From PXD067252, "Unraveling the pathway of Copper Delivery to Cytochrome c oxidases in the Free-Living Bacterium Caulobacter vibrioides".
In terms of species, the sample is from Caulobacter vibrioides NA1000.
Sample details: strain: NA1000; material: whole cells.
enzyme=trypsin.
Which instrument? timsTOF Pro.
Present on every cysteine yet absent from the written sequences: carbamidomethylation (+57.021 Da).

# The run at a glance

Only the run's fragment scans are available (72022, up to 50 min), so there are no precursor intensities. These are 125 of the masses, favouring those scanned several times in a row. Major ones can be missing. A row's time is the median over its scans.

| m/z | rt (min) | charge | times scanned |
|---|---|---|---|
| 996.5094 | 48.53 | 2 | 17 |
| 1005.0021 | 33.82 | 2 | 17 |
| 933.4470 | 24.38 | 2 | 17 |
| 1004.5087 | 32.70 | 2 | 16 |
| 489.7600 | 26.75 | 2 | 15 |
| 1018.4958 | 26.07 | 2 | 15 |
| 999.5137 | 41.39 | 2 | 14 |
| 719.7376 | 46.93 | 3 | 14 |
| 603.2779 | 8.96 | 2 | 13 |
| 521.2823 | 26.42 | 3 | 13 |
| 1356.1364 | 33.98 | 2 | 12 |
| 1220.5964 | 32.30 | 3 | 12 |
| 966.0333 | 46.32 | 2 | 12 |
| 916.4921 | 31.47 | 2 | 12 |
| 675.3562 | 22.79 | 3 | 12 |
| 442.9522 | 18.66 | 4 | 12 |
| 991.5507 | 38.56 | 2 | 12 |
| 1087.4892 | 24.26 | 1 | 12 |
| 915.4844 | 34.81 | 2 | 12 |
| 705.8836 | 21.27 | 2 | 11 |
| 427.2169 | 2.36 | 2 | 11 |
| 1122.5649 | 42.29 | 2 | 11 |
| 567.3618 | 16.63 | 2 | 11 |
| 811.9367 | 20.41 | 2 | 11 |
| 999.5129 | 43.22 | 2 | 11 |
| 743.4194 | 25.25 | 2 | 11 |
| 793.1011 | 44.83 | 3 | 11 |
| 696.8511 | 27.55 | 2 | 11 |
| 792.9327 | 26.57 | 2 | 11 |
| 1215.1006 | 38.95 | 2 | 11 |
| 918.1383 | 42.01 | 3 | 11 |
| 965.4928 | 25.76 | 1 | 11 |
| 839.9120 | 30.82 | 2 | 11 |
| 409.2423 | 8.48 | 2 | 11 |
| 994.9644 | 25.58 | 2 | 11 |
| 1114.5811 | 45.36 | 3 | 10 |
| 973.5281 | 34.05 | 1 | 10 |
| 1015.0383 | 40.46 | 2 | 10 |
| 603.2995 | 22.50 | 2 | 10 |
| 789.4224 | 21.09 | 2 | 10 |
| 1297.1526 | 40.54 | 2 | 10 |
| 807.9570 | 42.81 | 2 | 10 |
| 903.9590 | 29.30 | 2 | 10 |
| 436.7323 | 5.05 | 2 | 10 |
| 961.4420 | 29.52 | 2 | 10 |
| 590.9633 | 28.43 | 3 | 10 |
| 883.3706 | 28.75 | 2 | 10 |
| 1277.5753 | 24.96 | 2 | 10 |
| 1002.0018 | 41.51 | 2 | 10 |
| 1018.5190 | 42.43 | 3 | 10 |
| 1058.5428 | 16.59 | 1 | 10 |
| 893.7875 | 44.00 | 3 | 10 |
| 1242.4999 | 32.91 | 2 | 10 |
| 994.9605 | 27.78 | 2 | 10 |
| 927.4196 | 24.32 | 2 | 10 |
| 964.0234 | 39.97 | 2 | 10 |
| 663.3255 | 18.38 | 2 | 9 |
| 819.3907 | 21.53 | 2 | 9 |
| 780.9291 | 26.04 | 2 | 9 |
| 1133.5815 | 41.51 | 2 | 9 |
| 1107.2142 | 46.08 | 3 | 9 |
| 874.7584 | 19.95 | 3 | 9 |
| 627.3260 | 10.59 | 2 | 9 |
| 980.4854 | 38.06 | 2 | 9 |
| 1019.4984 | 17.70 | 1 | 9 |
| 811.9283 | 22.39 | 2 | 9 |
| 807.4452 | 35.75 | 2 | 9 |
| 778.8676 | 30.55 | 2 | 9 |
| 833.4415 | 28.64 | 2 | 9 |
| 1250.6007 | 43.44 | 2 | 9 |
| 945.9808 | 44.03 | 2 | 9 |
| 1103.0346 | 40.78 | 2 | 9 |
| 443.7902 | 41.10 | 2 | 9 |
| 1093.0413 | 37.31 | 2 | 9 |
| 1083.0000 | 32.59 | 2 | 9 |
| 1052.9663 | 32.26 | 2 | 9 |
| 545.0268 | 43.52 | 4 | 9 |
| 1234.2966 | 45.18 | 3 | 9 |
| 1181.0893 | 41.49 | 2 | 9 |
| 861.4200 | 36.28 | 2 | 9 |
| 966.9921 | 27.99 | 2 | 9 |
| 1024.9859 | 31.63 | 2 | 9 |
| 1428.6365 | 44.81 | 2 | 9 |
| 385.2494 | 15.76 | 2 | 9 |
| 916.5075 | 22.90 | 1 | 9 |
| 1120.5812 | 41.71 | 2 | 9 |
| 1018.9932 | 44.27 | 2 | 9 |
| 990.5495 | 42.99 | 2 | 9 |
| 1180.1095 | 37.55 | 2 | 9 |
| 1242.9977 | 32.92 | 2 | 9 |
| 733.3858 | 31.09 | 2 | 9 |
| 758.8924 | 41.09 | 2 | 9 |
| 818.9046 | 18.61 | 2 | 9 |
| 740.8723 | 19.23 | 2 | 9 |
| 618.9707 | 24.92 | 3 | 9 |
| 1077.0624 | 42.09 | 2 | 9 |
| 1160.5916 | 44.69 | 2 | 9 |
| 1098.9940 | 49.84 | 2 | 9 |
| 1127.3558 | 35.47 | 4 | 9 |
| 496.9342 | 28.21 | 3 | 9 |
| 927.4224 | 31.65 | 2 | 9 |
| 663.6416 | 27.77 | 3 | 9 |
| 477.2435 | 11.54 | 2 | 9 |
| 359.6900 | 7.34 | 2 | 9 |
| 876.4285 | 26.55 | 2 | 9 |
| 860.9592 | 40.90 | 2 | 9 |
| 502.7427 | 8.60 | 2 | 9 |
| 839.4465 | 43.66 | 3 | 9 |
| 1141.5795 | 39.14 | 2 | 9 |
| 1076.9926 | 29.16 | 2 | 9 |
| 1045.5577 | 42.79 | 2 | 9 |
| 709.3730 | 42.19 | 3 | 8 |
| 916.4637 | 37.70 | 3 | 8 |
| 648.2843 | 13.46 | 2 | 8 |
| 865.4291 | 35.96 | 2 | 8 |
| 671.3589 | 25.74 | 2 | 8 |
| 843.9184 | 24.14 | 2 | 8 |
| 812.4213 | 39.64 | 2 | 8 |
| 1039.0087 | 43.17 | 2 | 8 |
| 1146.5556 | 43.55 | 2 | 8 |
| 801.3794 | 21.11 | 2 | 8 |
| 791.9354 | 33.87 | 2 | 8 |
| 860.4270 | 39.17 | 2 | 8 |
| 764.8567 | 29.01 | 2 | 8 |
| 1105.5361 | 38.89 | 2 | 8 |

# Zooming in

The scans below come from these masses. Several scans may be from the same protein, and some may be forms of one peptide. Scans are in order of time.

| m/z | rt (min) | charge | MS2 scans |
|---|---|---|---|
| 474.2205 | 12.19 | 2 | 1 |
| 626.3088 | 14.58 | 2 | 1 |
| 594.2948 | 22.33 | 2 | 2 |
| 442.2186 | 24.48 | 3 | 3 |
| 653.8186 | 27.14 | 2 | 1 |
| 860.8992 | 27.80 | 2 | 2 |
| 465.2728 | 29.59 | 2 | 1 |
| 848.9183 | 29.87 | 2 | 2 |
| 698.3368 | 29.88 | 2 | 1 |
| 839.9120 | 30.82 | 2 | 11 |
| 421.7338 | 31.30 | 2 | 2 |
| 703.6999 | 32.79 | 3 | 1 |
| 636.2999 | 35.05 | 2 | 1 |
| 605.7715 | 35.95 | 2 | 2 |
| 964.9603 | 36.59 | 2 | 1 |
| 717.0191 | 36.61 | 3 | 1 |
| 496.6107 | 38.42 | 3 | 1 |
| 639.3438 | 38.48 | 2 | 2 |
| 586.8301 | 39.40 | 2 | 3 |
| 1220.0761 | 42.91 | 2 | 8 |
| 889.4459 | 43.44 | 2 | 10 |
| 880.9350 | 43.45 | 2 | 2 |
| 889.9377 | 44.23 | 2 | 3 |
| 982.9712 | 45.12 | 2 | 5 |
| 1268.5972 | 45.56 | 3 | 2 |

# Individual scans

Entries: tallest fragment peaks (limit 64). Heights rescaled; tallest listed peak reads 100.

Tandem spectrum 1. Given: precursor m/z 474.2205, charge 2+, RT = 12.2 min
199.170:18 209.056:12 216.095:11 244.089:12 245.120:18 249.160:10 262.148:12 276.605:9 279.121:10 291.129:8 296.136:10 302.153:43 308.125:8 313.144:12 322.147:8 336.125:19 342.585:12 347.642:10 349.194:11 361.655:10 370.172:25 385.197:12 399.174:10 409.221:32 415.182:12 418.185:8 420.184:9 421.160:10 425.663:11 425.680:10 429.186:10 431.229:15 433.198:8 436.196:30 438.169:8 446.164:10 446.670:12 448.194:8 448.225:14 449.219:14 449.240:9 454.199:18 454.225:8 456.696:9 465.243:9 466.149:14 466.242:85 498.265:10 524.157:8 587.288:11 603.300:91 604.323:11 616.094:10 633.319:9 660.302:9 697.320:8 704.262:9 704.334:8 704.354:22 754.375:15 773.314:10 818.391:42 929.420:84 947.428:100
Matched peaks:
- 947.43: parent+
- 603.30: y5+
- 466.24: y4+
- 302.15: y5++
- 818.39: y7+
- 409.22: y3+
- 704.35: y6+
- 245.12: y2-NH3+
- 449.22: y4-NH3+
- 448.23: y4-H2O+
- 244.09: b2+
- 262.15: y2+
- 216.10: a2+
- 429.19: internal-HGFS
- 773.31: b7+
- 296.14: internal-THG
Putative peptide: ENTHGFSR
Certainty: very high
Protein: TonB-dependent receptor (CCNA_02048, A0A0H3C9P0)

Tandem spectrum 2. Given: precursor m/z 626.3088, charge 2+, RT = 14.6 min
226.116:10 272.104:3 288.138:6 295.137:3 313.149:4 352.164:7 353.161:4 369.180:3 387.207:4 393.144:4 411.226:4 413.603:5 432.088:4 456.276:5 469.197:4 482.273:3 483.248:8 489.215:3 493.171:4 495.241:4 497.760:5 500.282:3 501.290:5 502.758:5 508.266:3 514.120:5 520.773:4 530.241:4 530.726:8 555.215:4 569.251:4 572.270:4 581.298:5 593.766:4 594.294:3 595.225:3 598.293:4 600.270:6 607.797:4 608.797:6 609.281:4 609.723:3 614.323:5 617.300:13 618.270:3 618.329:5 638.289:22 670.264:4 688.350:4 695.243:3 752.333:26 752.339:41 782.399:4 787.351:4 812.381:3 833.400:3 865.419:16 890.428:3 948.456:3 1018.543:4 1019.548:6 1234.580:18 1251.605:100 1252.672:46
Matched peaks:
- 1251.61: parent+
- 752.33: y6+
- 638.29: y5+
- 865.42: y7+
- 617.30: parent-H2O++
- 614.32: b6+
- 530.24: b10-H2O++
- 482.27: b5-H2O+
- 500.28: b5+
Putative peptide: GSNKLNANYDR
Certainty: high
Protein: TonB-dependent receptor (CCNA_02048, A0A0H3C9P0)

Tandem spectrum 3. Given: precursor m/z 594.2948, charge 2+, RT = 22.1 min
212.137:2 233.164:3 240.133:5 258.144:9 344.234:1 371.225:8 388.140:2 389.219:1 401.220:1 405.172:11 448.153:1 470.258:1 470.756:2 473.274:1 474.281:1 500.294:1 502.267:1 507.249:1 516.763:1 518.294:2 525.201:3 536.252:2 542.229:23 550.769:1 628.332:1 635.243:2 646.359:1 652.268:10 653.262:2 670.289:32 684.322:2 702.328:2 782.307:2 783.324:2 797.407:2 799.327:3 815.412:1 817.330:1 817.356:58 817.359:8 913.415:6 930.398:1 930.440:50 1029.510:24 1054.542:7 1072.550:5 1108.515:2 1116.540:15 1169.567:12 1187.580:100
Matched peaks:
- 1187.58: parent+
- 930.44: y7+
- 670.29: y5+
- 1029.51: y8+
- 542.23: y4+
- 1116.54: y9+
- 405.17: y3+
- 258.14: b3+
- 817.36: y6+
- 371.23: b4+
- 1054.54: b9+
- 913.42: y7-NH3+
- 240.13: b3-H2O+
- 525.20: y4-NH3+
- 518.29: b5+
- 653.26: y5-NH3+
- 646.36: b6+
- 470.26: b8++
- 389.22: internal-LFQ
Putative peptide: ASVLFQHRDD
Certainty: very high
Protein: TonB-dependent receptor (CCNA_02048, A0A0H3C9P0)

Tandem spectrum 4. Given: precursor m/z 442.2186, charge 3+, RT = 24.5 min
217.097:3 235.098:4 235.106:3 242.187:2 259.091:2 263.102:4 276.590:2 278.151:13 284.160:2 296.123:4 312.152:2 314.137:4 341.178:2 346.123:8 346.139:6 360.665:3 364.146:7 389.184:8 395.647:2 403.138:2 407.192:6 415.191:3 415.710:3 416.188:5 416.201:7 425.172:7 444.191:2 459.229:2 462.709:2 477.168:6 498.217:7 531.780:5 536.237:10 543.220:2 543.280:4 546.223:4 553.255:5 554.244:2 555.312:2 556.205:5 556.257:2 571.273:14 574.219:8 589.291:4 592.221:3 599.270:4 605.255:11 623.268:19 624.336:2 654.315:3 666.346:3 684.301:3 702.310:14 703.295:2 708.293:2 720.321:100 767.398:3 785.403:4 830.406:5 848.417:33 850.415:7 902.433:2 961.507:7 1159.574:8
Matched peaks:
- 720.32: y6+
- 848.42: y7+
- 623.27: y5+
- 702.31: y6-H2O+
- 278.15: y2+
- 605.26: y5-H2O+
- 536.24: y4+
- 574.22: internal-PSEEM
- 389.18: y3-H2O+
- 346.12: internal-SEE
- 1159.57: y10-H2O+
- 961.51: y8+
- 364.15: b3+
- 416.20: y7-NH3++
- 346.14: b3-H2O+
- 407.19: y3+
- 830.41: y7-H2O+
- 531.78: y9++
- 314.14: internal-PSE
- 296.12: internal-PSE-H2O
- 263.10: b2+
- 589.29: y10++
- 235.11: a2+
- 415.71: y7-H2O++
- 360.67: y6++
- 259.09: internal-EE
- 242.19: internal-IK
- 459.23: b4-H2O+
- 703.30: y6-NH3+
Putative peptide: FDTIKPSEEMK
Certainty: very high
Protein: TonB-dependent receptor (CCNA_02048, A0A0H3C9P0)

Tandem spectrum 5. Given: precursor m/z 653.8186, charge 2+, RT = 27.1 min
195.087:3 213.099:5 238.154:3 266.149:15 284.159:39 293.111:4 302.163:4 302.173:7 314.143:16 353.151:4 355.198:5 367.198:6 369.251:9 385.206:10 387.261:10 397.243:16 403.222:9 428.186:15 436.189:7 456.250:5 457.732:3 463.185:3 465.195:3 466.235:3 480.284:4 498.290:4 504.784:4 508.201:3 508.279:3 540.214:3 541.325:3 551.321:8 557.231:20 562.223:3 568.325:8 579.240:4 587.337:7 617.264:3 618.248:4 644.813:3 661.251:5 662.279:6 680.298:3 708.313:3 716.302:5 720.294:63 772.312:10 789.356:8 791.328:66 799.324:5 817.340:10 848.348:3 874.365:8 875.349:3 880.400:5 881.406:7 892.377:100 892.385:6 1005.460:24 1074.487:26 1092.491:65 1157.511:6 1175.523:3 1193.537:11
Matched peaks:
- 892.38: y8+
- 791.33: y7+
- 1092.49: y10+
- 720.29: y6+
- 284.16: b3-H2O+
- 1074.49: y10-H2O+
- 1005.46: y9+
- 557.23: y5+
- 397.24: b4-H2O+
- 314.14: y3+
- 428.19: y4+
- 1193.54: y11+
- 874.37: y8-H2O+
- 302.17: b3+
- 587.34: b6+
- 213.10: y2+
- 293.11: internal-YE
- 498.29: b5-H2O+
- 195.09: y2-H2O+
- 465.20: internal-TAYE
- 644.81: parent-H2O++
- 875.35: y8-NH3+
- 1175.52: y11-H2O+
- 508.20: internal-YENT
Putative peptide: LTSITAYENTHG
Certainty: very high
Protein: TonB-dependent receptor (CCNA_02048, A0A0H3C9P0)

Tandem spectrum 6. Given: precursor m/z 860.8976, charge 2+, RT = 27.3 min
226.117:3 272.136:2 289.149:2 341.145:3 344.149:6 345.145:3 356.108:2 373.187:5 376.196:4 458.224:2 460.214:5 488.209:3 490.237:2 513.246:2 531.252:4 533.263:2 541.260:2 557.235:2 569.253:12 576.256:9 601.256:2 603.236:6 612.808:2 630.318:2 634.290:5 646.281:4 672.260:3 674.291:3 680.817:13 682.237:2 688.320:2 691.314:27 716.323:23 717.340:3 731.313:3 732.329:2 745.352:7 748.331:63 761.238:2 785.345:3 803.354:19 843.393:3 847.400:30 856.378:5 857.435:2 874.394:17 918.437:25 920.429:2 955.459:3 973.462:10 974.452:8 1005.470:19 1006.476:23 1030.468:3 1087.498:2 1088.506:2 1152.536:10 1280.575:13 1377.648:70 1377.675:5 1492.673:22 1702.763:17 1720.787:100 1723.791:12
Matched peaks:
- 1720.79: parent+
- 1377.65: y14+
- 748.33: y8+
- 847.40: y9+
- 691.31: y7+
- 918.44: y10+
- 716.32: b6+
- 1006.48: y11+ 13C
- 1492.67: y15+
- 1005.47: y11+
- 803.35: b7+
- 874.39: b8+
- 680.82: y14-NH3++
- 569.25: b5+
- 1152.54: y12+
- 973.46: b9+
- 344.15: b3+
- 373.19: internal-PQF
- 634.29: y6+
- 856.38: b8-H2O+
- 376.20: y3+
- 531.25: internal-PQFSA
- 785.35: b7-H2O+
- 674.29: y7-NH3+
- 488.21: internal-DPQF
- 341.15: internal-DPQ
- 955.46: b9-H2O+
- 226.12: internal-PQ
- 1088.51: b11+ 13C
- 490.24: y4+
- 1087.50: b11+
- 272.14: y2-NH3+
- 541.26: a5+
Putative peptide: IDDPQFSAVGGGSNSNR
Certainty: very high
Protein: TonB-dependent receptor (CCNA_02048, A0A0H3C9P0)

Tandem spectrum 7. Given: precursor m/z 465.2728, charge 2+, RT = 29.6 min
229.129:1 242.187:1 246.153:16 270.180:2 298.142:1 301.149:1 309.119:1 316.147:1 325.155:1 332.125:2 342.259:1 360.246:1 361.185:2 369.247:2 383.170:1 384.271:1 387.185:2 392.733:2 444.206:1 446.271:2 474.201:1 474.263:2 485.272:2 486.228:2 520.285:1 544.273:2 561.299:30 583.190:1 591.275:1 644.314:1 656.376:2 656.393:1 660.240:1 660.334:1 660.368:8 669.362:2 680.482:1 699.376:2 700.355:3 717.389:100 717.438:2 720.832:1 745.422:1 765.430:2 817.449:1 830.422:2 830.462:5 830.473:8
Matched peaks:
- 717.39: y7+
- 561.30: y5+
- 246.15: y2+
- 830.47: y8+
- 660.37: y6+
- 700.36: y7-NH3+
- 270.18: b3+
- 474.26: y4+
- 369.25: b4+
- 387.19: internal-SIDA
- 544.27: y5-NH3+
- 699.38: y7-H2O+
- 361.19: y3+
- 229.13: y2-NH3+
- 242.19: a3+
Putative peptide: VIGVSIDAR
Certainty: very high
Protein: TonB-dependent receptor (CCNA_02048, A0A0H3C9P0)

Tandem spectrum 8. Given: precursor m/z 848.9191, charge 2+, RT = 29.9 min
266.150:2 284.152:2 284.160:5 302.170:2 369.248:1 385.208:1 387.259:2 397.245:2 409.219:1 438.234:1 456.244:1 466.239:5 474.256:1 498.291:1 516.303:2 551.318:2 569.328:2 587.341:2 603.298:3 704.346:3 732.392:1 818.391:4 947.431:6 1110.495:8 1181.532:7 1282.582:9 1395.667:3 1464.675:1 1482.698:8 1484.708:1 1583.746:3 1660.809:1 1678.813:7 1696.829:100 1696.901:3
Against scan 5, the neutral mass is about 390.20 Da heavier. The peaks in common include scan 5's b3+ and b6+. Shifted by that mass: that scan's y2+ to 603.30 (y5+ here), y3+ to 704.35 (y6+ here), y4+ to 818.39 (y7+ here), y5+ to 947.43 (y8+ here), y6+ to 1110.50 (y9+ here).
Matched peaks:
- 1696.83: parent+
- 1282.58: y11+
- 1482.70: y13+
- 1110.50: y9+
- 1181.53: y10+
- 947.43: y8+
- 466.24: y4+
- 284.16: b3-H2O+
- 818.39: y7+
- 1583.75: y14+
- 603.30: y5+
- 1395.67: y12+
- 704.35: y6+
- 397.25: b4-H2O+
- 569.33: b6-H2O+
- 516.30: b5+
- 302.17: b3+
- 587.34: b6+
- 498.29: b5-H2O+
- 732.39: b7-H2O+
- 1464.68: y13-H2O+
- 409.22: y3+
Putative peptide: LTSITAYENTHGFSR
Certainty: very high
Protein: TonB-dependent receptor (CCNA_02048, A0A0H3C9P0)

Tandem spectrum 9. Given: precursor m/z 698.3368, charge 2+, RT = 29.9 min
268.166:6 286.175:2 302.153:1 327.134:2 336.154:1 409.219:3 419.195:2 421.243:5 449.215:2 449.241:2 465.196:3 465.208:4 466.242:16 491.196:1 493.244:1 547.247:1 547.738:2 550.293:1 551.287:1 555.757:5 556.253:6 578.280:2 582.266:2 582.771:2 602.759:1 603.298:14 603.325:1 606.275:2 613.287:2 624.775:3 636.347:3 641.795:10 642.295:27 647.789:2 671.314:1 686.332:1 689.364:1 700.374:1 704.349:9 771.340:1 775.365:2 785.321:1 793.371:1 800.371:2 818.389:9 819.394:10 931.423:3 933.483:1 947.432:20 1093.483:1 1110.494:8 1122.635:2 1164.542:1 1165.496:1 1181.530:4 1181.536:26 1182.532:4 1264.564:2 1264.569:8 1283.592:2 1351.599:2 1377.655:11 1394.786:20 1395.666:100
Against scan 8, this peptide measures about 301.16 Da lighter. The peaks in common include scan 8's y3+, y4+, y5+, y6+, y7+, y8+, y9+ and y10+. Moved by the same mass: scan 8's b6+ to 286.18 (b3+ here).
Matched peaks:
- 1395.67: parent+
- 1181.54: y10+
- 947.43: y8+
- 466.24: y4+
- 603.30: y5+
- 641.80: y11++
- 818.39: y7+
- 704.35: y6+
- 1264.57: y11-H2O+
- 1110.49: y9+
- 556.25: y9++ 13C
- 268.17: b3-H2O+
- 555.76: y9++
- 421.24: a4+
- 465.21: y8-H2O++
- 1182.53: y10+ 13C
- 465.20: internal-TAYE
- 409.22: y3+
- 286.18: b3+
- 578.28: b5+
- 582.77: y10-H2O++ 13C
- 775.37: b7-H2O+
- 800.37: y7-H2O+
- 449.22: y4-NH3+
- 449.24: b4+
- 582.27: y10-H2O++
- 1093.48: y9-NH3+
- 686.33: y6-H2O+
- 793.37: b7+
- 602.76: b11-NH3++
- 336.15: internal-TAY
Putative peptide: ITAYENTHGFSR
Certainty: very high
Protein: TonB-dependent receptor (CCNA_02048, A0A0H3C9P0)

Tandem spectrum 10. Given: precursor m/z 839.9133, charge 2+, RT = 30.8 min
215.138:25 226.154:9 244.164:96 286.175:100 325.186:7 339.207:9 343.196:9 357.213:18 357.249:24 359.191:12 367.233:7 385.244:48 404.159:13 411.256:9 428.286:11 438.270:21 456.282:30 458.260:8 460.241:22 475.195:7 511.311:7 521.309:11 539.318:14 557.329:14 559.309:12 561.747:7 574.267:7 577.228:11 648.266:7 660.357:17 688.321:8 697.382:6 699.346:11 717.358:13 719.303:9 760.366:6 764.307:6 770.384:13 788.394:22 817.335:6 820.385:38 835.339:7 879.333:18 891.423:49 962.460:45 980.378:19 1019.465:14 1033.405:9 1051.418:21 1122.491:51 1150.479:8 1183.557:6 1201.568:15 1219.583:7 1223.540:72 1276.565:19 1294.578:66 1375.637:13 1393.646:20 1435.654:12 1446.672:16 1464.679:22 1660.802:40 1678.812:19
Matched peaks:
- 286.18: b3+
- 244.16: y2+
- 1223.54: y11+
- 1294.58: y12+
- 1122.49: y10+
- 891.42: y8+
- 385.24: b4+
- 962.46: y9+
- 820.39: y7+
- 456.28: b5+
- 215.14: b2+
- 357.25: a4+
- 788.39: b8+
- 460.24: y4+
- 1464.68: y14+
- 438.27: b5-H2O+
- 1393.65: y13+
- 1678.81: parent+
- 1276.57: y12-H2O+
- 660.36: y6+
- 1446.67: y14-H2O+
- 1201.57: b12-H2O+
- 557.33: b6+
- 1019.47: b10+
- 539.32: b6-H2O+
- 770.38: b8-H2O+
- 404.16: internal-ATCA
- 717.36: b7+
- 1375.64: y13-H2O+
- 1435.65: b14+
- 559.31: y5+
- 359.19: y3+
- 428.29: a5+
- 699.35: b7-H2O+
- 343.20: internal-AVAT
- 226.15: y2-H2O+
- 688.32: y13-H2O++
- 367.23: b4-H2O+
- 1219.58: b12+
- 561.75: y10++
Putative peptide: TLAVATCAACTVTDPK
Certainty: very high
Protein: TonB-dependent receptor (CCNA_02048, A0A0H3C9P0)

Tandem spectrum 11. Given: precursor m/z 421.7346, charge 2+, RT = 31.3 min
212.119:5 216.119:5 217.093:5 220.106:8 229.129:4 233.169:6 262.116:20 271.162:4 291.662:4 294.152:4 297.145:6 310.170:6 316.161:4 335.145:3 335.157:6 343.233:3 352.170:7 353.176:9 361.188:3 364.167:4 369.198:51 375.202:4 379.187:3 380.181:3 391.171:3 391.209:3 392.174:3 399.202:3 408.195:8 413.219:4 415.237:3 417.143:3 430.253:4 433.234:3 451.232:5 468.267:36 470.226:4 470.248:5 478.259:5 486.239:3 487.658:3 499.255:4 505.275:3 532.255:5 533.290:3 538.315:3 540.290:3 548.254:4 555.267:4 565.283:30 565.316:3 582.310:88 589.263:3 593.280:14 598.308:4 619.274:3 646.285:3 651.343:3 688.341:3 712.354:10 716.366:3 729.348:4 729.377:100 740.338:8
Matched peaks:
- 729.38: y6+
- 582.31: y5+
- 369.20: y3+
- 468.27: y4+
- 565.28: y5-NH3+
- 262.12: internal-FN
- 712.35: y6-NH3+
- 408.20: internal-NVHG
- 352.17: y3-NH3+
- 291.66: y5++
- 375.20: b3+
- 413.22: parent-NH3++
- 361.19: internal-FNV
Putative peptide: LFNVHGR
Certainty: high
Protein: TonB-dependent receptor (CCNA_02048, A0A0H3C9P0)

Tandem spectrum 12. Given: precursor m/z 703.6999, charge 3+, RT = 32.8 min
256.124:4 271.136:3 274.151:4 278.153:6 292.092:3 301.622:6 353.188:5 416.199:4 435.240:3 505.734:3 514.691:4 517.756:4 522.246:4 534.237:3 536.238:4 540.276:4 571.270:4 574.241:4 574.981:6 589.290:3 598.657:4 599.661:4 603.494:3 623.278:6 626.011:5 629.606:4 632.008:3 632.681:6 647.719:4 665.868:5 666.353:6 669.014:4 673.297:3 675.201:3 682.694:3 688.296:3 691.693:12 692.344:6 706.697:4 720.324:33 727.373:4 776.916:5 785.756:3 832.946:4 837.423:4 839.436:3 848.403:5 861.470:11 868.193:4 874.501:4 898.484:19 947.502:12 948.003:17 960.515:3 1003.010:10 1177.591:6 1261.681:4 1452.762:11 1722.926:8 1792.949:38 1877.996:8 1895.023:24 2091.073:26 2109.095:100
Compared with scan 4, this peptide measures about 784.44 Da heavier. Recurring here: that scan's y2+, y4+, y5+, y6+, y7+ and y10++.
Matched peaks:
- 2109.10: parent+
- 1792.95: y16+
- 720.32: y6+
- 948.00: y17++ 13C
- 947.50: y17++
- 861.47: y15++
- 1452.76: y12+
- 1177.59: y10+
- 623.28: y5+
- 278.15: y2+
- 848.40: y7+
- 536.24: y4+
- 1261.68: b12+
- 540.28: b6-H2O+
- 416.20: y7-NH3++
- 832.95: y14++
- 589.29: y10++
- 632.01: y17+++
Putative peptide: NTTAGIVKFDTIKPSEEMK
Certainty: very high
Protein: TonB-dependent receptor (CCNA_02048, A0A0H3C9P0)

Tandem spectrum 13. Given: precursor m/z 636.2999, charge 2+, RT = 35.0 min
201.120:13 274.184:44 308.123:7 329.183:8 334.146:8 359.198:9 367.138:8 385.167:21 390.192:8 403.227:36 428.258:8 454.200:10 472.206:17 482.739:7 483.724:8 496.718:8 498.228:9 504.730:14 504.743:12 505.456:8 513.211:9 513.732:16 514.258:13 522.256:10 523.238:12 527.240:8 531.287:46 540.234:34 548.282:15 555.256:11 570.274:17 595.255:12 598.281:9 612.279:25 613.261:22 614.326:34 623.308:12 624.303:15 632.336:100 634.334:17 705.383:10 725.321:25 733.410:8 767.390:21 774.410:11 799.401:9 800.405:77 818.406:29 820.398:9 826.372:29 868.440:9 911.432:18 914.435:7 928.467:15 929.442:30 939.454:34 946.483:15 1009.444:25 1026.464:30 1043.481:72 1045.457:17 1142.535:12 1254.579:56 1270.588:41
Matched peaks:
- 800.41: y6+
- 1043.48: y8+
- 531.29: y4+
- 274.18: y2+
- 403.23: y3+
- 614.33: y5+
- 1026.46: y8-NH3+
- 911.43: y7-NH3+
- 472.21: b4+
- 570.27: y9-NH3++
- 513.73: y8-NH3++
- 928.47: y7+
- 201.12: a2+
- 514.26: y4-NH3+
- 522.26: y8++
- 454.20: b4-H2O+
- 513.21: internal-DQWT[Dehydrated]
Putative peptide: DLDQWT[Dehydrated]QEVR
Certainty: low
Competing matches: DLD[Dehydrated]QWTQEVR - very low
Protein: TonB-dependent receptor (CCNA_02048, A0A0H3C9P0), if the peptide is right

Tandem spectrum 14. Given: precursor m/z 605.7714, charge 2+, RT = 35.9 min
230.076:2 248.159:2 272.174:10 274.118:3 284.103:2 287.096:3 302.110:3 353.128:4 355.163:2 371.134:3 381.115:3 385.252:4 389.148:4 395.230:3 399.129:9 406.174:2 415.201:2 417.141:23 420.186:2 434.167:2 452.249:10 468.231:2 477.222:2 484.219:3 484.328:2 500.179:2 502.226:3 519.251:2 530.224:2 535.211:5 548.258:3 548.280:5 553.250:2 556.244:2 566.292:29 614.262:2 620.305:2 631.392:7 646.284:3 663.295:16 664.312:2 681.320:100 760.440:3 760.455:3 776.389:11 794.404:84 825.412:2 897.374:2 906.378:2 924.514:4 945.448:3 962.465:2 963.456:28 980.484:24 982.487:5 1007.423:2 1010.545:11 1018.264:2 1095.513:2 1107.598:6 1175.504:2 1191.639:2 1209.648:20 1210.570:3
Matched peaks:
- 681.32: y6+
- 794.40: y7+
- 566.29: y5+
- 963.46: y8-NH3+
- 980.48: y8+
- 417.14: b3+
- 776.39: y7-H2O+
- 452.25: y4+
- 399.13: b3-H2O+
- 548.28: y5-H2O+
- 389.15: a3+
- 395.23: y3+
- 548.26: y9++
- 287.10: internal-DNG
- 502.23: a4+
- 415.20: internal-DWI
- 248.16: y2+
- 420.19: internal-NGFT
- 434.17: internal-DNGF
- 1095.51: y9+
- 530.22: b4+
- 230.08: internal-DN
- 962.47: y8-H2O+
Putative peptide: DDWIDNGFTK
Certainty: very high
Protein: TonB-dependent receptor (CCNA_02048, A0A0H3C9P0)

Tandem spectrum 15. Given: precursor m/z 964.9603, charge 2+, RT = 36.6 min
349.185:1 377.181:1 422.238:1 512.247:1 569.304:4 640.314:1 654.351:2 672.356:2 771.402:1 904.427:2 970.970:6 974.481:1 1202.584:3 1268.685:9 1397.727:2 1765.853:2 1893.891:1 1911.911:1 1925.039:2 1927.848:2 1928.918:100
Matched peaks:
- 1928.92: parent+
- 569.30: y5+
- 1202.58: y11+
- 904.43: y8+
- 1765.85: y17+
- 349.19: b3+
- 640.31: b6+
- 512.25: b4+
- 422.24: y4+
Putative peptide: YKGYGASANIGYDFGFAK
Certainty: high
Protein: TonB-dependent receptor (CCNA_02048, A0A0H3C9P0)

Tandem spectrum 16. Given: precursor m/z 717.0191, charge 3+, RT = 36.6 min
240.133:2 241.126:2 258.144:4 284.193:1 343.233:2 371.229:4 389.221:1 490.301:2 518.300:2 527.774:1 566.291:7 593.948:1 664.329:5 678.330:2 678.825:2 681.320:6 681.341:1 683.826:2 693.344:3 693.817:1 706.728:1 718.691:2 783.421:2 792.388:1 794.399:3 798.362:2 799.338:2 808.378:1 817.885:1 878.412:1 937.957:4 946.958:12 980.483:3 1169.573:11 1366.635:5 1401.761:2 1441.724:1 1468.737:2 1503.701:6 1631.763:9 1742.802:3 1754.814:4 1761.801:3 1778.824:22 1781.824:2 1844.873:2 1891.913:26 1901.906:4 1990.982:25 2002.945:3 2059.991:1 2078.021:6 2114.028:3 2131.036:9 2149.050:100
Compared with scan 14, the neutral mass is about 938.51 Da heavier. Recurring here: that scan's y5+, y6+, y7+ and y8+. Shifted by that mass: scan 14's b4+ to 1468.74 (b12+ here).
Matched peaks:
- 2149.05: parent+
- 1891.91: y15+
- 1990.98: y16+
- 1778.82: y14+
- 1169.57: b10+
- 1631.76: y13+
- 566.29: y5+
- 1503.70: y12+
- 681.32: y6+
- 2078.02: y17+
- 664.33: y16+++
- 1366.64: y11+
- 371.23: b4+
- 1754.81: b15+
- 258.14: b3+
- 937.96: y15-NH3++
- 1901.91: b16+
- 980.48: y8+
- 1761.80: y14-NH3+
- 693.34: y17+++
- 794.40: y7+
- 2002.95: b17+
- 783.42: b7+
- 678.83: b11++ 13C
- 343.23: a4+
- 678.33: b11++
- 683.83: y11++
- 1468.74: b12+
- 490.30: a5+
- 240.13: b3-H2O+
- 518.30: b5+
- 527.77: b9++
- 792.39: b13++
- 2059.99: y17-H2O+
- 389.22: internal-LFQ
Putative peptide: ASVLFQHRDDWIDNGFTK
Certainty: very high
Protein: TonB-dependent receptor (CCNA_02048, A0A0H3C9P0)

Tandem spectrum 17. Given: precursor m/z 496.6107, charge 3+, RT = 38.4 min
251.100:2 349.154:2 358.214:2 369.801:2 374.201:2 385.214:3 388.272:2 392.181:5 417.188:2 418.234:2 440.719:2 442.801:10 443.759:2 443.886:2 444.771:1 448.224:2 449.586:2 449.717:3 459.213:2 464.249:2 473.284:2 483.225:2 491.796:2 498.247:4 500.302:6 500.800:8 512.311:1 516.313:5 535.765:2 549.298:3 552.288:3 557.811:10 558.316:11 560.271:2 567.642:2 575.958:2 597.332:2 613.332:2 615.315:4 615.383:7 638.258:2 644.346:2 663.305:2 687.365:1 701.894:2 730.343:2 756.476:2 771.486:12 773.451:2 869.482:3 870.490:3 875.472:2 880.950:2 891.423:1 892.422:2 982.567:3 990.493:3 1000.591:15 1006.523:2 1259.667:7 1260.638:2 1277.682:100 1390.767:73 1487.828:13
Matched peaks:
- 1277.68: y10+
- 1390.77: y11+
- 1487.83: parent+
- 771.49: y6+
- 558.32: y9++ 13C
- 557.81: y9++
- 615.38: y5+
- 1259.67: y10-H2O+
- 500.30: y8++
- 516.31: y4+
- 392.18: internal-LYD
- 982.57: y8-NH3+
- 870.49: y7-NH3+ 13C
- 869.48: y7-NH3+
- 549.30: y9-NH3++
- 491.80: y8-NH3++
- 443.76: y7++
- 374.20: b3+
- 1260.64: y10-NH3+
- 687.37: y11-NH3++
Putative peptide: PLYDLDRVEVLR
Certainty: very high
Protein: TonB-dependent receptor (CCNA_02048, A0A0H3C9P0)

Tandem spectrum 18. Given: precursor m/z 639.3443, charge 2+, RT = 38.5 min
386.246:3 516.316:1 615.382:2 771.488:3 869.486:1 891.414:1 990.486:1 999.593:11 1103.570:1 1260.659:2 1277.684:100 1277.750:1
Compared with scan 17, the neutral mass is about 210.14 Da lighter. The peaks in common include that scan's y4+, y5+ and y6+.
Matched peaks:
- 1277.68: parent+
- 999.59: y8+
- 386.25: y6++
- 771.49: y6+
- 615.38: y5+
- 990.49: b8+
- 891.41: b7+
- 516.32: y4+
- 1103.57: b9+
- 869.49: y7-NH3+
Putative peptide: YDLDRVEVLR
Certainty: very high
Protein: TonB-dependent receptor (CCNA_02048, A0A0H3C9P0)

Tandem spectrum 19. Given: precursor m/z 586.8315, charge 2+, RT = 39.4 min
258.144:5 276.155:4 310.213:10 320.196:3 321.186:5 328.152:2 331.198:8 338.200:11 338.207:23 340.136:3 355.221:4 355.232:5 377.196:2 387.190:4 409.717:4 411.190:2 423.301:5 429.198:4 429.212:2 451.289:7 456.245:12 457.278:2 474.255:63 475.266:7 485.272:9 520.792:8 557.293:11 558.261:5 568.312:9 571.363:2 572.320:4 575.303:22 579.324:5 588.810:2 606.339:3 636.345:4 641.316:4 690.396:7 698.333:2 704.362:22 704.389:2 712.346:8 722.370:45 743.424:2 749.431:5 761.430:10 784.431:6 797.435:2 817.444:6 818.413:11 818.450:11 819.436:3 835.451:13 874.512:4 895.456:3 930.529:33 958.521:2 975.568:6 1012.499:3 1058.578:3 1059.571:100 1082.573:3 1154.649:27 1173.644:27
Matched peaks:
- 1059.57: y9+
- 474.26: y4+
- 722.37: y6+
- 930.53: y8-H2O+
- 338.21: b3+
- 575.30: y5+
- 704.36: y6-H2O+
- 835.45: y7+
- 456.25: y4-H2O+
- 557.29: y5-H2O+
- 310.21: a3+
- 485.27: internal-Q[Ammonia-loss]LLF
- 451.29: b4+
- 817.44: y7-H2O+
- 258.14: y2-H2O+
- 429.20: internal-TPTE
- 276.16: y2+
- 409.72: y7-NH3++
- 320.20: b3-H2O+
- 328.15: internal-PTE
Putative peptide: LQ[Ammonia-loss]LLFTPTEK
Certainty: moderate
Protein: TonB-dependent receptor (CCNA_02048, A0A0H3C9P0), if the peptide is right

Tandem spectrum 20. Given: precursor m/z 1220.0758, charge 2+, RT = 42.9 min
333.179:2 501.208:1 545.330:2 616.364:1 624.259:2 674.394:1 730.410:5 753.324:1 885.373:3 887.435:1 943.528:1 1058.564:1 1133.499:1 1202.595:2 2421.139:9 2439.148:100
Matched peaks:
- 2439.15: parent+
- 730.41: y8+
- 885.37: b9+
- 333.18: y3+
- 545.33: y5+
- 624.26: b7+
- 1133.50: b11+
- 753.32: b8-H2O+
- 943.53: y11+
- 1058.56: y12+
- 616.36: y6+
Putative peptide: ASASYGSFNTFTFDGGVGGALVEGK
Certainty: high
Protein: TonB-dependent receptor (CCNA_02048, A0A0H3C9P0)

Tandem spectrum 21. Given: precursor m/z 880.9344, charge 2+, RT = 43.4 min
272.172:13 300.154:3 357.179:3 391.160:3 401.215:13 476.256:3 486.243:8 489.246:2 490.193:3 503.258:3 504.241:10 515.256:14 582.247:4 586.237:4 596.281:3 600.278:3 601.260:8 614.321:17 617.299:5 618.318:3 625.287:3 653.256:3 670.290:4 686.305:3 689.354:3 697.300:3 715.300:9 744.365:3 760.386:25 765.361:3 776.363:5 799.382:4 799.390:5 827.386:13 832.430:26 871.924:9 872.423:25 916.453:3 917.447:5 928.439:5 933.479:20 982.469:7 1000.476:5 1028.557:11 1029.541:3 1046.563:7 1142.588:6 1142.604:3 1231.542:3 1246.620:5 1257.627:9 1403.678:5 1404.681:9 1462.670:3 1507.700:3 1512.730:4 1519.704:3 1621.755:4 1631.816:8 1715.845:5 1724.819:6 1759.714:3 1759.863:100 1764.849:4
Matched peaks:
- 832.43: y7+
- 872.42: parent-NH3++
- 933.48: y8+
- 614.32: y5+
- 515.26: y4+
- 272.17: y2+
- 401.22: y3+
- 1028.56: y9-H2O+
- 504.24: b5+
- 715.30: b7+
- 871.92: parent-H2O++
- 1257.63: y11+
- 1404.68: y12+
- 601.26: b6-NH3+
- 486.24: b5-H2O+
- 1046.56: y9+
- 982.47: b10-H2O+
- 1246.62: b12+
- 1000.48: b10+
- 1029.54: y9-NH3+
- 916.45: y8-NH3+
- 744.37: y6-NH3+
- 357.18: b4+
- 697.30: b7-H2O+
- 600.28: b6-H2O+
- 300.15: internal-AID
- 1519.70: y13+
Putative peptide: GAIDFNN[Ammonia-loss]LTAFVNEPR
Certainty: low
Competing matches: GAIDFN[Ammonia-loss]NLTAFVNEPR - very low
Protein: TonB-dependent receptor (CCNA_02048, A0A0H3C9P0), if the peptide is right

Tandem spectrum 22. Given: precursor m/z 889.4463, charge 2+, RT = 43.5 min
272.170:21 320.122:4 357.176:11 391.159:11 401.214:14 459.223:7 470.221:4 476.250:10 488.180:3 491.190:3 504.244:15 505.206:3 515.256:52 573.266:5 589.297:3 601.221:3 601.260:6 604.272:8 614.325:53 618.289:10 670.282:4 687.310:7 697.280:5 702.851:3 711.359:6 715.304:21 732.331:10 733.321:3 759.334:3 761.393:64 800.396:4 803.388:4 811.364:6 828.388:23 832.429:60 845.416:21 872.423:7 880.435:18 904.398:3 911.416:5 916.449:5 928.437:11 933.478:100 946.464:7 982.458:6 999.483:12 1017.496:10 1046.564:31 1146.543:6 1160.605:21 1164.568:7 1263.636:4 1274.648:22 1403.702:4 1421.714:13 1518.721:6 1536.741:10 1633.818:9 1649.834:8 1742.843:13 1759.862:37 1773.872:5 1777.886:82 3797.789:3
Matched peaks:
- 933.48: y8+
- 1777.89: parent+
- 761.39: y6+
- 832.43: y7+
- 614.33: y5+
- 515.26: y4+
- 1046.56: y9+
- 828.39: b8-NH3+
- 1274.65: y11+
- 715.30: b7-NH3+
- 845.42: b8+
- 1160.61: y10+
- 272.17: y2+
- 880.44: parent-H2O++
- 504.24: b5+
- 401.21: y3+
- 1421.71: y12+
- 999.48: b10-H2O+
- 357.18: b4+
- 476.25: a5+
- 1017.50: b10+
- 1536.74: y13+
- 618.29: b6+
- 732.33: b7+
- 1649.83: y14+
- 1164.57: b11+
- 946.46: b9+
- 1518.72: y13-H2O+
- 711.36: y12++
- 601.26: b6-NH3+
- 916.45: y8-NH3+
- 1263.64: b12+
- 1403.70: y12-H2O+
- 491.19: internal-DFNN
- 702.85: y12-NH3++
Putative peptide: GAIDFNNLTAFVNEPR
Certainty: very high
Protein: TonB-dependent receptor (CCNA_02048, A0A0H3C9P0)

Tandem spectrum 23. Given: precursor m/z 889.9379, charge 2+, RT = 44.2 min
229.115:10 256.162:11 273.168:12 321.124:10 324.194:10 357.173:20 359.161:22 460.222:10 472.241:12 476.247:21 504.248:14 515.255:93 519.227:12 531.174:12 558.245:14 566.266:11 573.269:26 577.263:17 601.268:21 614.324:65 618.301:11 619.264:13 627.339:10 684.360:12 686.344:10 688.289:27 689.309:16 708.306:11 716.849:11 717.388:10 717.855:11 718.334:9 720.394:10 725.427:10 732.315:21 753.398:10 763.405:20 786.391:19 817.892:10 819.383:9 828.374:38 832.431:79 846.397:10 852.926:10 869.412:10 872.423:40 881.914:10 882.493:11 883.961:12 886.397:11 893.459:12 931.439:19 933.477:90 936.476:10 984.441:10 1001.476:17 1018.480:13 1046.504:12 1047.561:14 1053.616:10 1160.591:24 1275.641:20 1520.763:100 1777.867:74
Against scan 22, the neutral mass is about 0.98 Da heavier. The peaks in common include scan 22's b4+, b5+, y4+, y5+, y7+, y8+ and y10+. Moved by the same mass: that scan's b6+ to 619.26, b8+ to 846.40, b10+ to 1018.48, y11+ to 1275.64.
Matched peaks:
- 515.26: y4+
- 933.48: y8+
- 832.43: y7+
- 614.32: y5+
- 828.37: b8-H2O+
- 1160.59: y10+
- 476.25: a5+
- 601.27: b6-H2O+
- 1275.64: y11+
- 357.17: b4+
- 504.25: b5+
- 619.26: b6+
- 1018.48: b10+
- 846.40: b8+
- 852.93: y15-NH3++
Putative peptide: GAIDFN[Deamidated]NLTAFVNEPR
Certainty: very high
Protein: TonB-dependent receptor (CCNA_02048, A0A0H3C9P0)

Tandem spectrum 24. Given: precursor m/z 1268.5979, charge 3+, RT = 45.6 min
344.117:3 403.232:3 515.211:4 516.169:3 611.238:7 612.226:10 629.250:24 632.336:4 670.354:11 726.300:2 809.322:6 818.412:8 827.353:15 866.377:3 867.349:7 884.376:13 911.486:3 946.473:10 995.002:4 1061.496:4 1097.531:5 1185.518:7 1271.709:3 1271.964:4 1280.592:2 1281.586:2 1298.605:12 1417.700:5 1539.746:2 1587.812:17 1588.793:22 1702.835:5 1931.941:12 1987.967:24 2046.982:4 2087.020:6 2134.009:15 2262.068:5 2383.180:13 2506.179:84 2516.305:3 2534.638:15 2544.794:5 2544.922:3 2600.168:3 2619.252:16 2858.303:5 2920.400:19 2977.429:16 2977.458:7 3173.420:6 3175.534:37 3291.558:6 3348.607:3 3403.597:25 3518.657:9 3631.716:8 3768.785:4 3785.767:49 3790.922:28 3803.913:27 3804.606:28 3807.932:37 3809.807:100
Matched peaks:
- 2506.18: y21+
- 3175.53: y28+
- 3403.60: y31+
- 629.25: b7+
- 2920.40: y25+
- 1587.81: y13+
- 2619.25: y22+
- 2977.43: y26+
- 827.35: b9+
- 2134.01: y18+
- 884.38: b10+
- 1931.94: y16+
- 1298.61: b14+
- 612.23: b7-NH3+
- 946.47: y7+
- 3518.66: y32+
- 3631.72: y33+
- 818.41: y6+
- 611.24: b7-H2O+
- 867.35: b10-NH3+
- 1185.52: b13+
- 1702.84: y14+
- 1417.70: y11+
- 2858.30: b28+
- 2262.07: y19+
- 515.21: b6+
- 632.34: y5+
- 2046.98: y17+
- 1061.50: y8+
- 866.38: b10-H2O+
- 403.23: y3+
- 344.12: internal-DGGN
- 726.30: b8+
- 1280.59: b14-H2O+
- 1281.59: b14-NH3+
- 1539.75: y27++
Putative peptide: GDIDGGNPTGPGFIPFQSDTQDGIKDLDQWTQEVR
Certainty: very high
Protein: TonB-dependent receptor (CCNA_02048, A0A0H3C9P0)

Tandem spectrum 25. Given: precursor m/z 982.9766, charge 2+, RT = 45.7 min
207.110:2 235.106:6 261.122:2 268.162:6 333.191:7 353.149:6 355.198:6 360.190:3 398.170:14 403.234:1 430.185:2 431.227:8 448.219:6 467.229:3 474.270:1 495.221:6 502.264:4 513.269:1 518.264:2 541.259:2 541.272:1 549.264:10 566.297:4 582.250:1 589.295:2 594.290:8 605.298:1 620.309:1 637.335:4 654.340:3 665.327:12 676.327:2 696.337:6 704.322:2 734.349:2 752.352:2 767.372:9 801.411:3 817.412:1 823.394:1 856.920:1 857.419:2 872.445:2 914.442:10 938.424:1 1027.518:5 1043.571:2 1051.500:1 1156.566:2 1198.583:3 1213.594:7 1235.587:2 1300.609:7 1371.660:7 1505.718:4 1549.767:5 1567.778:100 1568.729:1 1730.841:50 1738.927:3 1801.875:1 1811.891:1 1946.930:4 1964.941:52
Matched peaks:
- 1567.78: y14+
- 1964.94: parent+
- 1730.84: y15+
- 398.17: b3+
- 665.33: b6+
- 549.26: y4+
- 914.44: y7+
- 767.37: y6+
- 431.23: internal-AYPV
- 594.29: b5+
- 1371.66: y12+
- 1300.61: y11+
- 1213.59: y10+
- 333.19: y2+
- 355.20: internal-PVAS
- 696.34: y5+
- 235.11: b2+
- 448.22: y3+
- 495.22: b4+
- 1549.77: y14-H2O+
- 1027.52: y8+
- 637.34: a6+
- 566.30: a5+
- 360.19: internal-YPV
- 1198.58: b11+
- 467.23: a4+
- 1156.57: y9+
- 541.26: internal-PVASGE
- 752.35: b7+
- 734.35: b7-H2O+
- 207.11: a2+
- 261.12: internal-YP
- 857.42: y15-NH3++
- 938.42: b9+
- 1051.50: b10+
- 1801.88: y16+
- 856.92: y15-H2O++
Putative peptide: YAYPVASGELFAFTDWK
Certainty: very high
Protein: TonB-dependent receptor (CCNA_02048, A0A0H3C9P0)

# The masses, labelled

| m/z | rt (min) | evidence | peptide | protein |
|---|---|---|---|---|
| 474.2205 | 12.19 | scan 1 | ENTHGFSR | TonB-dependent receptor (A0A0H3C9P0) |
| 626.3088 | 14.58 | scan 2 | GSNKLNANYDR | TonB-dependent receptor (A0A0H3C9P0) |
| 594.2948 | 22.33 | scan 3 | ASVLFQHRDD | TonB-dependent receptor (A0A0H3C9P0) |
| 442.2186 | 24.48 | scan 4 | FDTIKPSEEMK | TonB-dependent receptor (A0A0H3C9P0) |
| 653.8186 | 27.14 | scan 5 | LTSITAYENTHG | TonB-dependent receptor (A0A0H3C9P0) |
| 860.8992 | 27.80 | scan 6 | IDDPQFSAVGGGSNSNR | TonB-dependent receptor (A0A0H3C9P0) |
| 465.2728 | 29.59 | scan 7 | VIGVSIDAR | TonB-dependent receptor (A0A0H3C9P0) |
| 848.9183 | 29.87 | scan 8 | LTSITAYENTHGFSR | TonB-dependent receptor (A0A0H3C9P0) |
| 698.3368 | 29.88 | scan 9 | ITAYENTHGFSR | TonB-dependent receptor (A0A0H3C9P0) |
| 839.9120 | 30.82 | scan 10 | TLAVATCAACTVTDPK | TonB-dependent receptor (A0A0H3C9P0) |
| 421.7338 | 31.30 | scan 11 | LFNVHGR | TonB-dependent receptor (A0A0H3C9P0) |
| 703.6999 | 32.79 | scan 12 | NTTAGIVKFDTIKPSEEMK | TonB-dependent receptor (A0A0H3C9P0) |
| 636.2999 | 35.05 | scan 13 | DLDQWT[Dehydrated]QEVR (uncertain) | TonB-dependent receptor (A0A0H3C9P0), if the peptide is right |
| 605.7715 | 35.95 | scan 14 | DDWIDNGFTK | TonB-dependent receptor (A0A0H3C9P0) |
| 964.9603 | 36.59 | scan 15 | YKGYGASANIGYDFGFAK | TonB-dependent receptor (A0A0H3C9P0) |
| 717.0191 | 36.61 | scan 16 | ASVLFQHRDDWIDNGFTK | TonB-dependent receptor (A0A0H3C9P0) |
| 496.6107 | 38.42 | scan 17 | PLYDLDRVEVLR | TonB-dependent receptor (A0A0H3C9P0) |
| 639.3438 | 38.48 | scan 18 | YDLDRVEVLR | TonB-dependent receptor (A0A0H3C9P0) |
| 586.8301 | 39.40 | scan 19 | LQ[Ammonia-loss]LLFTPTEK (uncertain) | TonB-dependent receptor (A0A0H3C9P0), if the peptide is right |
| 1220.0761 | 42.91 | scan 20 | ASASYGSFNTFTFDGGVGGALVEGK | TonB-dependent receptor (A0A0H3C9P0) |
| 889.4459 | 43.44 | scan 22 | GAIDFNNLTAFVNEPR | TonB-dependent receptor (A0A0H3C9P0) |
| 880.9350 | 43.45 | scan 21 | GAIDFNN[Ammonia-loss]LTAFVNEPR (uncertain) | TonB-dependent receptor (A0A0H3C9P0), if the peptide is right |
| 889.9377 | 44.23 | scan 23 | GAIDFN[Deamidated]NLTAFVNEPR | TonB-dependent receptor (A0A0H3C9P0) |
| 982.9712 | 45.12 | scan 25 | YAYPVASGELFAFTDWK | TonB-dependent receptor (A0A0H3C9P0) |
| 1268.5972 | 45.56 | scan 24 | GDIDGGNPTGPGFIPFQSDTQDGIKDLDQWTQEVR | TonB-dependent receptor (A0A0H3C9P0) |

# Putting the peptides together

- Scans 1, 2, 3, 4, 5, 6, 7, 8, 9, 10, 11, 12, 14, 15, 16, 17, 18, 20, 22, 23, 24 and 25: 21 peptides of TonB-dependent receptor (CCNA_02048, A0A0H3C9P0). These scans cover residues 136-147, 157-175, 178-202, 207-224, 252-258, 275-285, 300-367, 533-549, 590-605, 632-648 and 701-725 of its 726 residues. Scans 13, 19 and 21 may belong here too.